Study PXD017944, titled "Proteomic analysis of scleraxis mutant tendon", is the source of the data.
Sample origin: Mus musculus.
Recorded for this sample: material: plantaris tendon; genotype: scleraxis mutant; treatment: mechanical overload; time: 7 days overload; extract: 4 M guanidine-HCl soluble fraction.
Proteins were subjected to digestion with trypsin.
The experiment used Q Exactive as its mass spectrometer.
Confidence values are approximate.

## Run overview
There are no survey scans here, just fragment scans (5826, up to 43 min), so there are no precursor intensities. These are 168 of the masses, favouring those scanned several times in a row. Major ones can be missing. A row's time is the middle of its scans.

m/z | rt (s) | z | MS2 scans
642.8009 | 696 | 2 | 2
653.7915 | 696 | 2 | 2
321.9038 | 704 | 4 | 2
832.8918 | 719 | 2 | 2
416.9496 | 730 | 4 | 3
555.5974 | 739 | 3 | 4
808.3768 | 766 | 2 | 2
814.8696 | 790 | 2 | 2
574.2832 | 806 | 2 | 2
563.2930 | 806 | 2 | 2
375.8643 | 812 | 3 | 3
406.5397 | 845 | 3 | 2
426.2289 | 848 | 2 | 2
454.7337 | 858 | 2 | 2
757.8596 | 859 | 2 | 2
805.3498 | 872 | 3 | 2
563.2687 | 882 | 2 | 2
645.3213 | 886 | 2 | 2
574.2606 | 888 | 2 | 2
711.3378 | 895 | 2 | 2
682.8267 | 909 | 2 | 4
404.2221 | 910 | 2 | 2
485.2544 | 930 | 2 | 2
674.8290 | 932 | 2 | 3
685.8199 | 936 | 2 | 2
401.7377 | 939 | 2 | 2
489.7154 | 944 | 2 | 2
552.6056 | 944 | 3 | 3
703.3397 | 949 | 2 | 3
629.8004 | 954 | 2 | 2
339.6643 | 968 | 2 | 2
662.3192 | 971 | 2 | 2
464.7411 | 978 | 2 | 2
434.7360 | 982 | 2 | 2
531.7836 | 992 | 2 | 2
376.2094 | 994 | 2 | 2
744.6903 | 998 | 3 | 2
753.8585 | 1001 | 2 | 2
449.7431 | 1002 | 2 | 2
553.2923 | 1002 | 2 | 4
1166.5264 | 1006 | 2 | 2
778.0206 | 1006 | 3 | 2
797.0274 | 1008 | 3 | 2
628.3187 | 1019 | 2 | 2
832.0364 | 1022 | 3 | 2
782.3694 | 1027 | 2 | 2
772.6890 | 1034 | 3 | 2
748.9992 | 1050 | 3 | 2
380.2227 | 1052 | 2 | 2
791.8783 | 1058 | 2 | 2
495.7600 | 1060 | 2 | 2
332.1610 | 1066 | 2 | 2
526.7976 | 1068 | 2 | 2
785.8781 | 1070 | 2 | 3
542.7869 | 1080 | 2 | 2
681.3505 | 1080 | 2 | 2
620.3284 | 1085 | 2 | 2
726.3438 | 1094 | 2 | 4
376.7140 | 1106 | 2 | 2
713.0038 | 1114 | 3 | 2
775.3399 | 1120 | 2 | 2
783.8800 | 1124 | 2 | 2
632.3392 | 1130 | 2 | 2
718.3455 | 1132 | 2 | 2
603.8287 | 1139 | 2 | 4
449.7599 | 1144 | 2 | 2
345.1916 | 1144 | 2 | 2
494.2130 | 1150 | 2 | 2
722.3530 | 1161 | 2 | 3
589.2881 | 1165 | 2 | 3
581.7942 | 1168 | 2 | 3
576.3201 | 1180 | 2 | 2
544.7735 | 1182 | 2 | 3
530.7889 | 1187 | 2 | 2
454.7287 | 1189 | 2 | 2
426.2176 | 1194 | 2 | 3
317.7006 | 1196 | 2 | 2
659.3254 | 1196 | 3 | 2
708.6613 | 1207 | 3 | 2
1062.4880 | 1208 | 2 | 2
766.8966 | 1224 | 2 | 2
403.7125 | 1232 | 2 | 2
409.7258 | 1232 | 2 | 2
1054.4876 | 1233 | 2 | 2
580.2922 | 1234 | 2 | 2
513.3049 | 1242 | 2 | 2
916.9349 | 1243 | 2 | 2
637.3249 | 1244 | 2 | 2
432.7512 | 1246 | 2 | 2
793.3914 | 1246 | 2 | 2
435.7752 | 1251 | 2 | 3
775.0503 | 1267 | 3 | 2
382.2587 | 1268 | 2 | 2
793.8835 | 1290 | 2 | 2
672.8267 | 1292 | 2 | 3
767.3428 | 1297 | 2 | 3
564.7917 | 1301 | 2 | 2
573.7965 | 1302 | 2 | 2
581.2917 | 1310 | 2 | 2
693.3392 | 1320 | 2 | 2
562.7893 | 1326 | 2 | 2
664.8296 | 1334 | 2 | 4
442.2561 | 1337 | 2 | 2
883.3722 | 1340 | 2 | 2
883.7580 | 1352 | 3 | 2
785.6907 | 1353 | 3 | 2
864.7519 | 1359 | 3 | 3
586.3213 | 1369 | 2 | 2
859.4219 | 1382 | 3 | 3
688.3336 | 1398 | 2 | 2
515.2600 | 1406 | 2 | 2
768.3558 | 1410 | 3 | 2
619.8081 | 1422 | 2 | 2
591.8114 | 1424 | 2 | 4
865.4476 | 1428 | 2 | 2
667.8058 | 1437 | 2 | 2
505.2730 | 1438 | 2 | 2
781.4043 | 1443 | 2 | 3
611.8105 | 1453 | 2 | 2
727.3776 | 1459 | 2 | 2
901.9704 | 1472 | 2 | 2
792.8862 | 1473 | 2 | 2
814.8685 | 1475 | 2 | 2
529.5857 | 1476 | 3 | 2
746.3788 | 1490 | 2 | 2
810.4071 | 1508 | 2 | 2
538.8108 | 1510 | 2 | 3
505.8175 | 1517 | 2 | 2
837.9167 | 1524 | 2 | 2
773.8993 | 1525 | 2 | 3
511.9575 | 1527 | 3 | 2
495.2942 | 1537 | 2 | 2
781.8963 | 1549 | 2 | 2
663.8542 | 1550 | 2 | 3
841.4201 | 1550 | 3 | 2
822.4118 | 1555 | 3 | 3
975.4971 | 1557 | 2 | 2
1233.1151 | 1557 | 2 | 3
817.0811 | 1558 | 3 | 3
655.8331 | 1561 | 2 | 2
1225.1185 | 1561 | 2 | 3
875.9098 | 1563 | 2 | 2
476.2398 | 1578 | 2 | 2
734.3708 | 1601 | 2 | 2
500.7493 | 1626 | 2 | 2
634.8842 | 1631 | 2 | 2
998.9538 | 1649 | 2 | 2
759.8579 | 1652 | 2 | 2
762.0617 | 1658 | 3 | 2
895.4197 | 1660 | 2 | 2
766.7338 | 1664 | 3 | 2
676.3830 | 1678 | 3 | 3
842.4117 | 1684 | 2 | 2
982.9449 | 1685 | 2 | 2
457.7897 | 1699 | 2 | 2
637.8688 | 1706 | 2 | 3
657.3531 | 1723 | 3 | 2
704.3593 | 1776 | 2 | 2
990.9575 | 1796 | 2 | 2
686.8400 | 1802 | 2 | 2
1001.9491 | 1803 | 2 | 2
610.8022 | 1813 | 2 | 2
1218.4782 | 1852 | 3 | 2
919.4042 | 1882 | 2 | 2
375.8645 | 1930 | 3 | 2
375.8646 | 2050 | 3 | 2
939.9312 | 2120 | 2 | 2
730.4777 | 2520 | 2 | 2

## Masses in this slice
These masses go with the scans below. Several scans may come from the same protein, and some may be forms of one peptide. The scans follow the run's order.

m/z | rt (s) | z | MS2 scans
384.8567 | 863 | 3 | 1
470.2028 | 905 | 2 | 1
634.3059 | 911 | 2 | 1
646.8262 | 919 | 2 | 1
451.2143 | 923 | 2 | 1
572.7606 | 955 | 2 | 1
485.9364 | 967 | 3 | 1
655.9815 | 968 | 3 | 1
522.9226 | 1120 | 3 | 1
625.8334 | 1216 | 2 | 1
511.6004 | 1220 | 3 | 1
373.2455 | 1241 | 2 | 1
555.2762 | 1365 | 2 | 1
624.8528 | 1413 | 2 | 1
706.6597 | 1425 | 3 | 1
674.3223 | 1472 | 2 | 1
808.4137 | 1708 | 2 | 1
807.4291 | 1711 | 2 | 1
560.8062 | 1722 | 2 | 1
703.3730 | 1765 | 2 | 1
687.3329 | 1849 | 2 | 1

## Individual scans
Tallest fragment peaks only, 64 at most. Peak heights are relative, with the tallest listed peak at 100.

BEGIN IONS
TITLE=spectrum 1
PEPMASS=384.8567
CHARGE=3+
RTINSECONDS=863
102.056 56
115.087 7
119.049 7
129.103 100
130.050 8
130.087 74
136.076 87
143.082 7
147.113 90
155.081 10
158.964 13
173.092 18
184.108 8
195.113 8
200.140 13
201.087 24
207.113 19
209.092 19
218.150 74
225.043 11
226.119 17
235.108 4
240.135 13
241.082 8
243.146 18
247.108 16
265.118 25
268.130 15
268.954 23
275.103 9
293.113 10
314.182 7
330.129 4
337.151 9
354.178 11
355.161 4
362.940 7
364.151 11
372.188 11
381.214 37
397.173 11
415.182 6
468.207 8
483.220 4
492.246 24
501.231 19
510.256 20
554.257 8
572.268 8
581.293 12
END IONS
Candidate: NKEEAAEYAK
Probability: 0.99
Annotated peaks: 102.056 is imm(E), 115.087 is internal AA-CO, 129.103 is y1-H2O, 130.087 is y1-NH3, 136.076 is imm(Y), 143.082 is internal AA, 147.113 is y1, 173.092 is internal EA-CO, 200.140 is y2-H2O, 201.087 is internal EA, 207.113 is internal YA-CO, 218.150 is y2, 226.119 is b2-NH3, 235.108 is internal YA, 243.146 is b2, 265.118 is internal EY-CO, 275.103 is internal EY-H2O, 293.113 is internal EY, 330.129 is internal EEA, 354.178 is b3-H2O, 355.161 is b3-NH3, 364.151 is internal AEY, 372.188 is b3, 381.214 is y3, 468.207 is b8²⁺, 483.220 is b4-H2O, 492.246 is y4-H2O, 501.231 is b4, 510.256 is y4, 554.257 is b5-H2O, 572.268 is b5, 581.293 is y5

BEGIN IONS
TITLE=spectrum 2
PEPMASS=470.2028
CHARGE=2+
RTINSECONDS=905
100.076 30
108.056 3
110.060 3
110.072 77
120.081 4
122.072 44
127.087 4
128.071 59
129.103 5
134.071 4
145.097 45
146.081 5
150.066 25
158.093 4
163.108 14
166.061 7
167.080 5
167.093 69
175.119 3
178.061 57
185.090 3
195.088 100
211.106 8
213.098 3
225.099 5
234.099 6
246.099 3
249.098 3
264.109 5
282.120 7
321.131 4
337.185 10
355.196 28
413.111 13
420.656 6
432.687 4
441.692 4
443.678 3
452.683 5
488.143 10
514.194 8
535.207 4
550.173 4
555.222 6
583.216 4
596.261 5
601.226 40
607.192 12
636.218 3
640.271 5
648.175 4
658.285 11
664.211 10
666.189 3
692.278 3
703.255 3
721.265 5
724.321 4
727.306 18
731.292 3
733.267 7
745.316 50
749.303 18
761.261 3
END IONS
Candidate: GHSGM[Oxidation]DGLK and a sodium ion in place of a proton (+21.982 Da), position not fixed by the fragments
Probability: 0.30
Other possibilities: something unlisted [0.70]
Annotated peaks: 110.072 is imm(H), 129.103 is y1-H2O, 167.093 is a2, 195.088 is b2, 264.109 is b3-H2O, 282.120 is b3, 321.131 is b4-H2O, 432.687 is y8-H2O²⁺, 441.692 is y8²⁺, 640.271 is y6-H2O, 658.285 is y6, 727.306 is y7-H2O, 745.316 is y7

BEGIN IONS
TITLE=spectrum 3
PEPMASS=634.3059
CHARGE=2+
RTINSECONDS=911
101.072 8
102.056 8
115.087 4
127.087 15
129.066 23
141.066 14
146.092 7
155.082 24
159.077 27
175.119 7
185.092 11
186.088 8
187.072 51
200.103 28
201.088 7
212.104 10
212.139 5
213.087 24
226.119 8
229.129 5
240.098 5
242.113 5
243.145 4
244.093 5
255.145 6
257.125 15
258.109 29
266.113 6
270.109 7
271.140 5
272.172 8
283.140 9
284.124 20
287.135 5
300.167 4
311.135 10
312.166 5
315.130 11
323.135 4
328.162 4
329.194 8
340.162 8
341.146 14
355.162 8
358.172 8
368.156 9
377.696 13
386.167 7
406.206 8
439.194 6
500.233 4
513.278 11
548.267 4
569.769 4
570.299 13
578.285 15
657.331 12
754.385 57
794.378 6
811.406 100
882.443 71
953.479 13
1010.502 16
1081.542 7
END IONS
Candidate: GEAGAAGPSGP[Oxidation]AGPR
Probability: 0.70
Other possibilities: something unlisted [0.30]
Annotated peaks: 101.072 is internal AG-CO, 102.056 is imm(E), 127.087 is internal GP-CO, 129.066 is internal AG, 155.082 is internal GP, 159.077 is a2, 175.119 is y1, 185.092 is internal PS, 187.072 is b2, 200.103 is internal AGA, 201.088 is internal EA, 226.119 is internal AGP, 240.098 is b3-H2O, 242.113 is internal GPS, 255.145 is y2-NH3, 257.125 is internal GAAG, 258.109 is b3, 271.140 is internal AGAA, 272.172 is y2, 287.135 is a4, 312.166 is y3-NH3, 315.130 is b4, 329.194 is y3, 355.162 is internal PSGP[Oxidation], 358.172 is a5, 368.156 is b5-H2O, 377.696 is y8²⁺, 386.167 is b5, 406.206 is y9²⁺, 439.194 is b6-H2O, 513.278 is y5, 570.299 is y6, 657.331 is y7, 754.385 is y8, 794.378 is y9-NH3, 811.406 is y9, 882.443 is y10, 953.479 is y11, 1010.502 is y12, 1081.542 is y13

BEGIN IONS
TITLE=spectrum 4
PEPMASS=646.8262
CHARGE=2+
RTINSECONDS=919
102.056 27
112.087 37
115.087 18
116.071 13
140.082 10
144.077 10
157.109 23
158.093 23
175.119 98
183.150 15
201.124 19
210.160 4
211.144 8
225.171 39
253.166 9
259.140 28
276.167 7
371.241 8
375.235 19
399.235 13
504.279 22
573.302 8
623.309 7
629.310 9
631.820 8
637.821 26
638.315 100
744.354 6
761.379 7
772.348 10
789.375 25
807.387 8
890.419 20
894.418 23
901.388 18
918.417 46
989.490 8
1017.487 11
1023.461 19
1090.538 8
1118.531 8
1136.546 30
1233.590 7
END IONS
Candidate: RLESSSEEVTR
Probability: 0.99
Annotated peaks: 102.056 is imm(E), 112.087 is imm(R-NH3), 157.109 is y1-H2O, 158.093 is y1-NH3, 175.119 is y1, 201.124 is internal VT, 253.166 is b2-NH3, 259.140 is y2-NH3, 276.167 is y2, 371.241 is a3, 375.235 is y3, 399.235 is b3, 504.279 is y4, 573.302 is b5, 637.821 is precursor-H2O²⁺, 638.315 is precursor-NH3²⁺, 761.379 is a7, 772.348 is b7-NH3, 789.375 is b7, 807.387 is y7, 890.419 is a8, 894.418 is y8, 901.388 is b8-NH3, 918.417 is b8, 989.490 is a9, 1017.487 is b9, 1023.461 is y9, 1090.538 is a10, 1118.531 is b10, 1136.546 is y10

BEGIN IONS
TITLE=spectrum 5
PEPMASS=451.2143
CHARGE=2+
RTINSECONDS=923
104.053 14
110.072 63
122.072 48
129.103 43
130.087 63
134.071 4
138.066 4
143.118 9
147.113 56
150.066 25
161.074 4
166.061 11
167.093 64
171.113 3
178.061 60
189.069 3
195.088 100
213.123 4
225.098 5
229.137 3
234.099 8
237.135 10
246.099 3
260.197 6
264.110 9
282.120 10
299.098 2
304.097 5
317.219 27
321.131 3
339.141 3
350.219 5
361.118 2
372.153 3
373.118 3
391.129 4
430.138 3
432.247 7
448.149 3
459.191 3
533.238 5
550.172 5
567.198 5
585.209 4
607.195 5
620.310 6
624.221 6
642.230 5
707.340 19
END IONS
Candidate: GHSGMDGLK
Probability: 0.99
Annotated peaks: 104.053 is imm(M), 110.072 is imm(H), 129.103 is y1-H2O, 130.087 is y1-NH3, 143.118 is internal GL-CO, 147.113 is y1, 161.074 is internal GM-CO, 167.093 is a2, 171.113 is internal GL, 189.069 is internal GM, 195.088 is b2, 225.098 is internal HS, 260.197 is y2, 264.110 is b3-H2O, 282.120 is b3, 304.097 is internal GMD, 317.219 is y3, 321.131 is b4-H2O, 339.141 is b4, 361.118 is internal GMDG, 391.129 is internal SGMD, 432.247 is y4, 567.198 is b6-H2O, 585.209 is b6, 620.310 is y6, 624.221 is b7-H2O, 642.230 is b7, 707.340 is y7

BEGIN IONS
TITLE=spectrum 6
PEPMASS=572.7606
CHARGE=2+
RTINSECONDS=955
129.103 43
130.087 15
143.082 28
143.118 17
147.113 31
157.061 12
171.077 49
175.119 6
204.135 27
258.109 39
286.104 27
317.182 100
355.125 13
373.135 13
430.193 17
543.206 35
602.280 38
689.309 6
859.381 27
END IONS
Candidate: DGIP[Oxidation]GSP[Oxidation]GDP[Oxidation]GK
Probability: 0.75
Other possibilities: something unlisted [0.25]
Annotated peaks: 129.103 is y1-H2O, 130.087 is y1-NH3, 143.082 is internal P[Oxidation]G-CO, 147.113 is y1, 171.077 is internal P[Oxidation]G, 204.135 is y2, 258.109 is internal P[Oxidation]GS, 286.104 is internal P[Oxidation]GD, 317.182 is y3, 373.135 is internal SP[Oxidation]GD, 430.193 is y9²⁺, 543.206 is internal P[Oxidation]GSP[Oxidation]GD, 602.280 is y6, 689.309 is y7, 859.381 is y9

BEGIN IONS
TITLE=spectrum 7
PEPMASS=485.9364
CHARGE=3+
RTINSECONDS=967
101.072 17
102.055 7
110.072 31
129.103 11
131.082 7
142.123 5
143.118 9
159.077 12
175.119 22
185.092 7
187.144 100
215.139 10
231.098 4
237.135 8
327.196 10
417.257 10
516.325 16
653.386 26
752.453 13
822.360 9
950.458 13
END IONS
Candidate: TLTGTTEVHVNKR
Probability: 0.99
Annotated peaks: 102.055 is imm(E), 110.072 is imm(H), 131.082 is internal TG-CO, 159.077 is internal TG, 175.119 is y1, 187.144 is a2, 215.139 is b2, 231.098 is internal TE, 237.135 is internal VH, 327.196 is y5²⁺, 417.257 is y3, 516.325 is y4, 653.386 is y5, 752.453 is y6

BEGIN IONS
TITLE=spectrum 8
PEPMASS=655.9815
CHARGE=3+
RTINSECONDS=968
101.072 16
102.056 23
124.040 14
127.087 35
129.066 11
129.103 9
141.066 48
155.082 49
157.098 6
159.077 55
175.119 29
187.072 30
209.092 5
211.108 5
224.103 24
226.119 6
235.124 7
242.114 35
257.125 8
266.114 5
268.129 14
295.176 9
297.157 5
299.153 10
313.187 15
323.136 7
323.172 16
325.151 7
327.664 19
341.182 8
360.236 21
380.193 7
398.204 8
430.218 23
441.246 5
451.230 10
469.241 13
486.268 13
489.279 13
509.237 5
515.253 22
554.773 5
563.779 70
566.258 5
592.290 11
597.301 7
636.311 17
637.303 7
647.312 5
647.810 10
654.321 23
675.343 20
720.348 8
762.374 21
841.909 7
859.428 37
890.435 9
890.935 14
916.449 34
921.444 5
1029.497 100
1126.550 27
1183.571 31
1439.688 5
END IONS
Candidate: GEPGSVGAQGPP[Oxidation]GPSGEEGKR
Probability: 0.90
Annotated peaks: 101.072 is imm(Q), 102.056 is imm(E), 127.087 is internal PG-CO, 129.066 is internal GA, 129.103 is internal VG-CO, 155.082 is internal PG, 157.098 is internal VG, 159.077 is a2, 175.119 is y1, 187.072 is b2, 211.108 is internal PP[Oxidation], 224.103 is internal PGS-H2O, 242.114 is internal PGS, 257.125 is internal GAQ, 266.114 is b3-H2O, 268.129 is internal GPP[Oxidation], 323.136 is b4-H2O, 325.151 is internal GPP[Oxidation]G, 341.182 is internal PGSV, 360.236 is y3, 398.204 is internal PGSVG, 430.218 is y8²⁺, 469.241 is internal PGSVGA, 489.279 is y4, 509.237 is b6-H2O, 515.253 is y10²⁺, 554.773 is y11-H2O²⁺, 563.779 is y11²⁺, 566.258 is b7-H2O, 592.290 is y12²⁺, 647.312 is y13-H2O²⁺, 647.810 is y13-NH3²⁺, 675.343 is y6, 720.348 is y15²⁺, 762.374 is y7, 841.909 is y18²⁺, 859.428 is y8, 890.435 is y19²⁺, 890.935 is y19²⁺ M+1, 916.449 is y9, 1029.497 is y10, 1126.550 is y11, 1183.571 is y12, 1439.688 is y15

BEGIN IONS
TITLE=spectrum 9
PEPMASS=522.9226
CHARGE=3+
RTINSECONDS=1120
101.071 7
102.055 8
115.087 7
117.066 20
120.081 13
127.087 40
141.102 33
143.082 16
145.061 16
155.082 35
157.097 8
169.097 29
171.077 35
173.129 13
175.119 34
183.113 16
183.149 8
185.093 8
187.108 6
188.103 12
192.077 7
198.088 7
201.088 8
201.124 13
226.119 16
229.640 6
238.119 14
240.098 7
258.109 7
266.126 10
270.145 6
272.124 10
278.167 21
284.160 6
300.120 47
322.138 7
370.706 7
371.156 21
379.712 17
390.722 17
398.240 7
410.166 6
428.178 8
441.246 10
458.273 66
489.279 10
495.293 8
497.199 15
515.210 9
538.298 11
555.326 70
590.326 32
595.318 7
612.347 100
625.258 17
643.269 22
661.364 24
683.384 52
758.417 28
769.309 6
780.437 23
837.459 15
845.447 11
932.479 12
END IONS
Candidate: GSP[Oxidation]GEAGSAGPAGPP[Oxidation]GLR
Probability: 0.45
Other possibilities: something unlisted [0.55]
Annotated peaks: 102.055 is imm(E), 117.066 is a2, 127.087 is internal GP-CO, 141.102 is internal PA-CO, 143.082 is internal P[Oxidation]G-CO, 145.061 is b2, 155.082 is internal GP, 169.097 is internal PA, 171.077 is internal P[Oxidation]G, 175.119 is y1, 201.088 is internal SP[Oxidation], 226.119 is internal AGP, 229.640 is y4²⁺, 240.098 is b3-H2O, 258.109 is b3, 278.167 is y5²⁺, 284.160 is internal P[Oxidation]GL, 300.120 is internal P[Oxidation]GE, 371.156 is internal P[Oxidation]GEA, 390.722 is y8²⁺, 428.178 is internal P[Oxidation]GEAG, 441.246 is y4-NH3, 458.273 is y4, 497.199 is b6-H2O, 515.210 is b6, 538.298 is y5-NH3, 555.326 is y5, 595.318 is y6-NH3, 612.347 is y6, 683.384 is y7, 769.309 is b10-H2O, 780.437 is y8, 837.459 is y9

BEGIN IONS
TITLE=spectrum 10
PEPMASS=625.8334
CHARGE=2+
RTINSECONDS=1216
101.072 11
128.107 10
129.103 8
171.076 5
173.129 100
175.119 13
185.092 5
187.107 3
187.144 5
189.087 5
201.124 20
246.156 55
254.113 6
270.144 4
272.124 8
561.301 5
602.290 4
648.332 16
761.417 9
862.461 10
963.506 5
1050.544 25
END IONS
Candidate: TVSTTLSTVDAR
Probability: 0.99
Annotated peaks: 171.076 is internal ST-H2O, 173.129 is a2, 175.119 is y1, 187.107 is internal VS, 189.087 is internal ST, 201.124 is b2, 246.156 is y2, 270.144 is b3-H2O, 561.301 is y5, 648.332 is y6, 761.417 is y7, 862.461 is y8, 963.506 is y9, 1050.544 is y10

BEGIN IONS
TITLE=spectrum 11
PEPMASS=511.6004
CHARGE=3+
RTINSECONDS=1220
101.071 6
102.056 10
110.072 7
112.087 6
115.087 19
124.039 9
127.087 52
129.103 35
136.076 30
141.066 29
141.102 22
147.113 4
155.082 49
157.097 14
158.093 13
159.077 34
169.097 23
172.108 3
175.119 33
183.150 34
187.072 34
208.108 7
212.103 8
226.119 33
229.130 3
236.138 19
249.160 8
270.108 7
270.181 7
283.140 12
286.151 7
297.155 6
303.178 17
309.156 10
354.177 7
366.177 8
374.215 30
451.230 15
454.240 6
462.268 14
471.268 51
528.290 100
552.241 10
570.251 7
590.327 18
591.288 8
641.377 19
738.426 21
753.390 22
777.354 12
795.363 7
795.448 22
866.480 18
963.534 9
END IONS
Candidate: GETGPAGPAGPIGPAGAR
Probability: 0.99
Annotated peaks: 102.056 is imm(E), 112.087 is imm(R-NH3), 127.087 is internal GP-CO, 141.102 is internal PA-CO, 155.082 is internal GP, 158.093 is y1-NH3, 159.077 is a2, 169.097 is internal PA, 175.119 is y1, 187.072 is b2, 226.119 is internal GPA, 229.130 is y2-NH3, 236.138 is y5²⁺, 270.108 is b3-H2O, 283.140 is internal GPAG, 286.151 is y3-NH3, 297.155 is internal AGPA, 303.178 is y3, 374.215 is y4, 451.230 is internal PAGPAG, 454.240 is y5-NH3, 471.268 is y5, 528.290 is y6, 552.241 is b7-H2O, 570.251 is b7, 641.377 is y7, 738.426 is y8, 777.354 is b10-H2O, 795.363 is b10, 795.448 is y9, 866.480 is y10, 963.534 is y11
Likely also present: GVLYQTVSR, 2+, precursor 511.79. Ions: 157.097 is b2, 270.181 is b3, 462.268 is y4, 590.327 is y5, 753.390 is y6

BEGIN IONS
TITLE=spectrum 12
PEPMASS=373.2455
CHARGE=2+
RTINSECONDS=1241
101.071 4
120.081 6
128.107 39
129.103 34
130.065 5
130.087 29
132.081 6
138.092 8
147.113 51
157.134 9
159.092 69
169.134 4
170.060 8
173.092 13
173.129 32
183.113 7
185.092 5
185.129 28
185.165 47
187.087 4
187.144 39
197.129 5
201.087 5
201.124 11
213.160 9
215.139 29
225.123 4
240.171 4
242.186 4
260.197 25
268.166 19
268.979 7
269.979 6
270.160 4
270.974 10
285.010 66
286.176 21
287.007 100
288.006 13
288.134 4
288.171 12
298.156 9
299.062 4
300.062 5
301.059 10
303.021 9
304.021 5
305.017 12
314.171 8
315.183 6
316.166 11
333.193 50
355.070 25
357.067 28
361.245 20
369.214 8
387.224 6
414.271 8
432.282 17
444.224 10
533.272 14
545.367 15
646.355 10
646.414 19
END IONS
Candidate: VTLATLK
Probability: 0.95
Annotated peaks: 129.103 is y1-H2O, 130.087 is y1-NH3, 147.113 is y1, 173.129 is a2, 183.113 is b2-H2O, 201.124 is b2, 242.186 is y2-H2O, 260.197 is y2, 268.166 is internal TLA-H2O, 286.176 is internal TLA, 361.245 is y3, 387.224 is internal TLAT, 414.271 is y4-H2O, 432.282 is y4, 545.367 is y5, 646.414 is y6

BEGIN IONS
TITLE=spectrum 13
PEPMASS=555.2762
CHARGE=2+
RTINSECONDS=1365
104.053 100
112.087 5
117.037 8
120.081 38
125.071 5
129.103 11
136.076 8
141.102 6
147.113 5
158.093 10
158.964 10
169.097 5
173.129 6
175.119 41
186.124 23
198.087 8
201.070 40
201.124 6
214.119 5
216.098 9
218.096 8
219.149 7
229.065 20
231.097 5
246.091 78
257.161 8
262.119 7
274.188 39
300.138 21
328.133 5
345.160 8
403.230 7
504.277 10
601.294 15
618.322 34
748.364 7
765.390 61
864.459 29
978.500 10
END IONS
Candidate: MNVFNTEVR
Probability: 0.99
Annotated peaks: 104.053 is imm(M), 112.087 is imm(R-NH3), 120.081 is imm(F), 158.093 is y1-NH3, 175.119 is y1, 186.124 is internal NV-CO, 198.087 is internal NT-H2O, 214.119 is internal NV, 216.098 is internal NT, 218.096 is a2, 229.065 is b2-NH3, 231.097 is internal TE, 246.091 is b2, 257.161 is y2-NH3, 262.119 is internal FN, 274.188 is y2, 328.133 is b3-NH3, 345.160 is b3, 403.230 is y3, 504.277 is y4, 601.294 is y5-NH3, 618.322 is y5, 748.364 is y6-NH3, 765.390 is y6, 864.459 is y7, 978.500 is y8

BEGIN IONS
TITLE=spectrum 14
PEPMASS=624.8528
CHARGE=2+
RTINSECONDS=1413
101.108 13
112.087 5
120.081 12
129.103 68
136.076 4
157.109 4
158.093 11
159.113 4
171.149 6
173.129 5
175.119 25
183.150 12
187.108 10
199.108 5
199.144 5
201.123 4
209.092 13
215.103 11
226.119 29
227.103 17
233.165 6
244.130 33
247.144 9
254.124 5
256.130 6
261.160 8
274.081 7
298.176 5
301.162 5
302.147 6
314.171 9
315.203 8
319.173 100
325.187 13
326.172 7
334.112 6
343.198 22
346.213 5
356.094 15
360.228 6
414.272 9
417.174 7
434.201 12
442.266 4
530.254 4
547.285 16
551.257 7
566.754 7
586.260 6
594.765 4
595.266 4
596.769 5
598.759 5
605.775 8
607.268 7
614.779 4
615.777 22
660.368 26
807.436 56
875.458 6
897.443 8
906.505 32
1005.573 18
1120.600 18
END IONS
Candidate: KDVVFLIDGSR
Probability: 0.99
Annotated peaks: 101.108 is a1, 112.087 is imm(R-NH3), 120.081 is imm(F), 157.109 is y1-H2O, 158.093 is y1-NH3, 171.149 is internal VV-CO, 175.119 is y1, 187.108 is internal DV-CO, 199.144 is internal VV, 215.103 is internal DV, 226.119 is b2-H2O, 227.103 is b2-NH3, 233.165 is internal FL-CO, 244.130 is b2, 247.144 is internal VF, 261.160 is internal FL, 301.162 is y3-H2O, 302.147 is y3-NH3, 314.171 is internal DVV, 315.203 is a3, 319.173 is y3, 325.187 is b3-H2O, 326.172 is b3-NH3, 343.198 is b3, 346.213 is internal VVF, 360.228 is internal VFL, 414.272 is a4, 417.174 is y4-NH3, 434.201 is y4, 442.266 is b4, 530.254 is y5-NH3, 547.285 is y5, 660.368 is y6, 807.436 is y7, 906.505 is y8, 1005.573 is y9, 1120.600 is y10

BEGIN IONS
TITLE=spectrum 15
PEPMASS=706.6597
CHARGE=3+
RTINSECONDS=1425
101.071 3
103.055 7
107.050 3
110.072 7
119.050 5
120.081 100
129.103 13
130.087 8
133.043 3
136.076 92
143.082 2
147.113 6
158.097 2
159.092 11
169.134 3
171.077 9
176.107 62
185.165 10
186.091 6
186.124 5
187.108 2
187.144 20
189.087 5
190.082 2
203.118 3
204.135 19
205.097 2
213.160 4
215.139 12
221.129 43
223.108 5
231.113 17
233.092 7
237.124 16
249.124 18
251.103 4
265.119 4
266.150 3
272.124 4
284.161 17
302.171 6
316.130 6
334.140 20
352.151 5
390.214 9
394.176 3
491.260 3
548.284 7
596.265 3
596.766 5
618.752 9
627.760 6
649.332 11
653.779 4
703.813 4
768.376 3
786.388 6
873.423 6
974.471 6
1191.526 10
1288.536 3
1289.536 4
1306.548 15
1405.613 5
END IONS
Candidate: FTYSTLVDGC[Carbamidomethyl]TSHTGTWGK
Probability: 0.99
Annotated peaks: 110.072 is imm(H), 120.081 is imm(F), 129.103 is y1-H2O, 130.087 is y1-NH3, 133.043 is imm(C(cam)), 136.076 is imm(Y), 147.113 is y1, 159.092 is imm(W), 171.077 is internal ST-H2O, 185.165 is internal LV-CO, 186.124 is y2-H2O, 187.108 is y2-NH3, 187.144 is internal TL-CO, 189.087 is internal ST, 204.135 is y2, 213.160 is internal LV, 215.139 is internal TL, 221.129 is a2, 223.108 is internal YS-CO, 231.113 is b2-H2O, 233.092 is internal YS-H2O, 237.124 is internal TY-CO, 249.124 is b2, 251.103 is internal YS, 265.119 is internal TY, 272.124 is internal VDG, 284.161 is internal STL-H2O, 302.171 is internal STL, 334.140 is internal TYS-H2O, 352.151 is internal TYS, 390.214 is y3, 394.176 is b3-H2O, 491.260 is y4, 548.284 is y5, 596.265 is y11²⁺, 649.332 is y6, 653.779 is y12²⁺, 768.376 is y7-H2O, 786.388 is y7, 873.423 is y8, 974.471 is y9, 1191.526 is y11, 1288.536 is y12-H2O, 1289.536 is y12-H2O M+1, 1306.548 is y12, 1405.613 is y13

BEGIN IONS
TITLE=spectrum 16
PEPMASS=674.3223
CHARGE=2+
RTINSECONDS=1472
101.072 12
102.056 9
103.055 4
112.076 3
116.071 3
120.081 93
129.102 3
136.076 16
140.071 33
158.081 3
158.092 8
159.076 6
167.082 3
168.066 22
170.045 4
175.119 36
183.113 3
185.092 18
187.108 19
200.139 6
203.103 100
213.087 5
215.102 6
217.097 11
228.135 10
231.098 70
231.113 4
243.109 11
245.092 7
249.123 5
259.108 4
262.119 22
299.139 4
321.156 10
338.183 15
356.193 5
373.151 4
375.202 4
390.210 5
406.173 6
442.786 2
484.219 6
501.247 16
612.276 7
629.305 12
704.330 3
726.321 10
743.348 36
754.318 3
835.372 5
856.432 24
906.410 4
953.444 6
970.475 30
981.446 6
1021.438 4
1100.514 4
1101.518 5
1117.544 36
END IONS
Candidate: TEFNLNQYYR
Probability: 0.99
Annotated peaks: 101.072 is imm(Q), 102.056 is imm(E), 120.081 is imm(F), 136.076 is imm(Y), 158.092 is y1-NH3, 175.119 is y1, 200.139 is internal NL-CO, 203.103 is a2, 213.087 is b2-H2O, 228.135 is internal NL, 231.098 is b2, 243.109 is internal NQ, 262.119 is internal FN, 321.156 is y2-NH3, 338.183 is y2, 356.193 is internal LNQ, 375.202 is internal FNL, 406.173 is internal NQY, 484.219 is y3-NH3, 501.247 is y3, 612.276 is y4-NH3, 629.305 is y4, 726.321 is y5-NH3, 743.348 is y5, 856.432 is y6, 953.444 is y7-NH3, 970.475 is y7, 1100.514 is y8-NH3, 1101.518 is y8-NH3 M+1, 1117.544 is y8

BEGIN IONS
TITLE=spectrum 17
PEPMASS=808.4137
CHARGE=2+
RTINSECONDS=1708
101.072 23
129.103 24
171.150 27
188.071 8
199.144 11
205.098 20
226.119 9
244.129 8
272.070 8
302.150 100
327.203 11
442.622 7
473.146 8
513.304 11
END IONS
Candidate: VVQC[Carbamidomethyl]SDLGLDKVPW
Probability: 0.85
Other possibilities: something unlisted [0.15]
Annotated peaks: 101.072 is imm(Q), 171.150 is a2, 199.144 is b2, 205.098 is y1, 244.129 is internal DK, 302.150 is y2, 327.203 is b3

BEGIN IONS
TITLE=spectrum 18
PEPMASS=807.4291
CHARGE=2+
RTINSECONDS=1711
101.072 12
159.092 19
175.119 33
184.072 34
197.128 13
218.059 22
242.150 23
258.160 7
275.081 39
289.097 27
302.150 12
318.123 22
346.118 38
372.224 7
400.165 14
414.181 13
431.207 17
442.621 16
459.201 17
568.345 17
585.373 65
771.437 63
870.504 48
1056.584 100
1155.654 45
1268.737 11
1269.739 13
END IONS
Candidate: GC[Carbamidomethyl]GALVWVGEPVTLR
Probability: 0.99
Annotated peaks: 159.092 is imm(W), 175.119 is y1, 197.128 is internal PV, 218.059 is b2, 242.150 is internal GAL, 275.081 is b3, 289.097 is internal C[Carbamidomethyl]GA, 318.123 is a4, 346.118 is b4, 372.224 is y3-NH3, 431.207 is a5, 459.201 is b5, 568.345 is y5-NH3, 585.373 is y5, 771.437 is y7, 870.504 is y8, 1056.584 is y9, 1155.654 is y10, 1268.737 is y11, 1269.739 is y11 M+1

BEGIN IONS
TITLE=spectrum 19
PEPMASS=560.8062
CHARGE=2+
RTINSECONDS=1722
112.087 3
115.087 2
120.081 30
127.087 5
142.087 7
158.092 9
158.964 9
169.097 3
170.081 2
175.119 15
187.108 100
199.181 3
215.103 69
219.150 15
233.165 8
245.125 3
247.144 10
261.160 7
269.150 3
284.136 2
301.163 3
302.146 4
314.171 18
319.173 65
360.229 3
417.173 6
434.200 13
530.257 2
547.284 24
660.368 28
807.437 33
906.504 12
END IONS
Against scan 14, the neutral mass is about 128.09 Da lighter. The peaks in common include scan 14's y1, y3, y4, y5, y6, y7 and y8. Moved by the same mass: that scan's b3 to 215.103 (b2 here), b4 to 314.171 (b3 here).
Candidate: DVVFLIDGSR
Probability: 0.99
Annotated peaks: 112.087 is imm(R-NH3), 120.081 is imm(F), 158.092 is y1-NH3, 175.119 is y1, 187.108 is a2, 215.103 is b2, 219.150 is internal VF-CO, 233.165 is internal FL-CO, 245.125 is y2-NH3, 247.144 is internal VF, 261.160 is internal FL, 301.163 is y3-H2O, 302.146 is y3-NH3, 314.171 is b3, 319.173 is y3, 360.229 is internal VFL, 417.173 is y4-NH3, 434.200 is y4, 530.257 is y5-NH3, 547.284 is y5, 660.368 is y6, 807.437 is y7, 906.504 is y8

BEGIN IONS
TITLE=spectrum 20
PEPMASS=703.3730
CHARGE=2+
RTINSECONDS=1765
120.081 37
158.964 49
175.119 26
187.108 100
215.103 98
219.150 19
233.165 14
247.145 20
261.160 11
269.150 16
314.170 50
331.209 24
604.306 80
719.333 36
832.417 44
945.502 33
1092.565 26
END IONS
Candidate: DVVFLIDGSEGVR
Probability: 0.99
Annotated peaks: 120.081 is imm(F), 175.119 is y1, 187.108 is a2, 215.103 is b2, 219.150 is internal VF-CO, 233.165 is internal FL-CO, 247.145 is internal VF, 261.160 is internal FL, 314.170 is b3, 331.209 is y3, 604.306 is y6, 719.333 is y7, 832.417 is y8, 945.502 is y9, 1092.565 is y10

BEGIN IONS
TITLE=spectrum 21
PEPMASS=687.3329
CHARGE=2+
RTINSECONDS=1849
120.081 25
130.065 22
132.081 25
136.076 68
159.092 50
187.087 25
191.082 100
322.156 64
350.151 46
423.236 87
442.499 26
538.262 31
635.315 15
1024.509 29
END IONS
Candidate: YWEIFPN[Deamidated]TFR
Probability: 0.70
Other possibilities: something unlisted [0.30]
Annotated peaks: 120.081 is imm(F), 136.076 is imm(Y), 159.092 is imm(W), 322.156 is a2, 350.151 is b2, 423.236 is y3, 538.262 is y4, 635.315 is y5, 1024.509 is y8

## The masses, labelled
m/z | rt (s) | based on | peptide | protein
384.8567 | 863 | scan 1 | NKEEAAEYAK | Rps6
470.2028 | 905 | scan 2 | GHSGM[Oxidation]DGLK and a sodium ion in place of a proton (+21.982 Da), position not fixed by the fragments (only a guess) | Col1a2, if the peptide is right
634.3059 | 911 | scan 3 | GEAGAAGPSGP[Oxidation]AGPR (uncertain) | Col1a2, if the peptide is right
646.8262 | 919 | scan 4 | RLESSSEEVTR | Myoc
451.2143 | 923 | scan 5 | GHSGMDGLK | Col1a2
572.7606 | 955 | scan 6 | DGIP[Oxidation]GSP[Oxidation]GDP[Oxidation]GK (uncertain) | Col6a3, if the peptide is right
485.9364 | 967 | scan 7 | TLTGTTEVHVNKR | Col6a3
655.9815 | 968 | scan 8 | GEPGSVGAQGPP[Oxidation]GPSGEEGKR | Col1a2
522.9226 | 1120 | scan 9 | GSP[Oxidation]GEAGSAGPAGPP[Oxidation]GLR (only a guess) | Col1a2, if the peptide is right
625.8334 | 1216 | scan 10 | TVSTTLSTVDAR | Tnn
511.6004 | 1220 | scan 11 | GETGPAGPAGPIGPAGAR | Col1a1
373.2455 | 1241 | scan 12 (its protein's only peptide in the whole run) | VTLATLK | Npm1 (rests on one peptide)
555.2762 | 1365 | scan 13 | MNVFNTEVR | Atp2a1
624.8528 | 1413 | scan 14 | KDVVFLIDGSR | Col6a3
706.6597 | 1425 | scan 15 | FTYSTLVDGC[Carbamidomethyl]TSHTGTWGK | Col1a1
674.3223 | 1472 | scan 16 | TEFNLNQYYR | Col12a1
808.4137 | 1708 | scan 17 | VVQC[Carbamidomethyl]SDLGLDKVPW | Dcn
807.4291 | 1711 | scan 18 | GC[Carbamidomethyl]GALVWVGEPVTLR | Myoc
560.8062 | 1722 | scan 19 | DVVFLIDGSR | Col6a3
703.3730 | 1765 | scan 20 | DVVFLIDGSEGVR | Col6a3
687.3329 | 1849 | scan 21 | YWEIFPN[Deamidated]TFR (uncertain) | Dcn, if the peptide is right

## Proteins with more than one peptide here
- Scans 4 and 18: 2 peptides of Myocilin (Myoc, O70624). These scans cover residues 155-165 and 230-244 of its 490 residues.
- Scans 5 and 8: 2 peptides of Collagen alpha-2(I) chain (Col1a2, Q01149). These scans cover residues 187-195 and 367-387 of its 1372 residues. Scans 2, 3 and 9 may belong here too.
- Scans 7, 14, 19 and 20: 4 peptides of Collagen alpha-3(VI) chain (Col6a3, E9PWQ3). These scans cover residues 625-637, 1026-1038 and 1229-1239 of its 3284 residues. Scan 6 may belong here too.
- Scans 11 and 15: 2 peptides of Collagen alpha-1(I) chain (Col1a1, P11087). These scans cover residues 1056-1073 and 1395-1413 of its 1453 residues.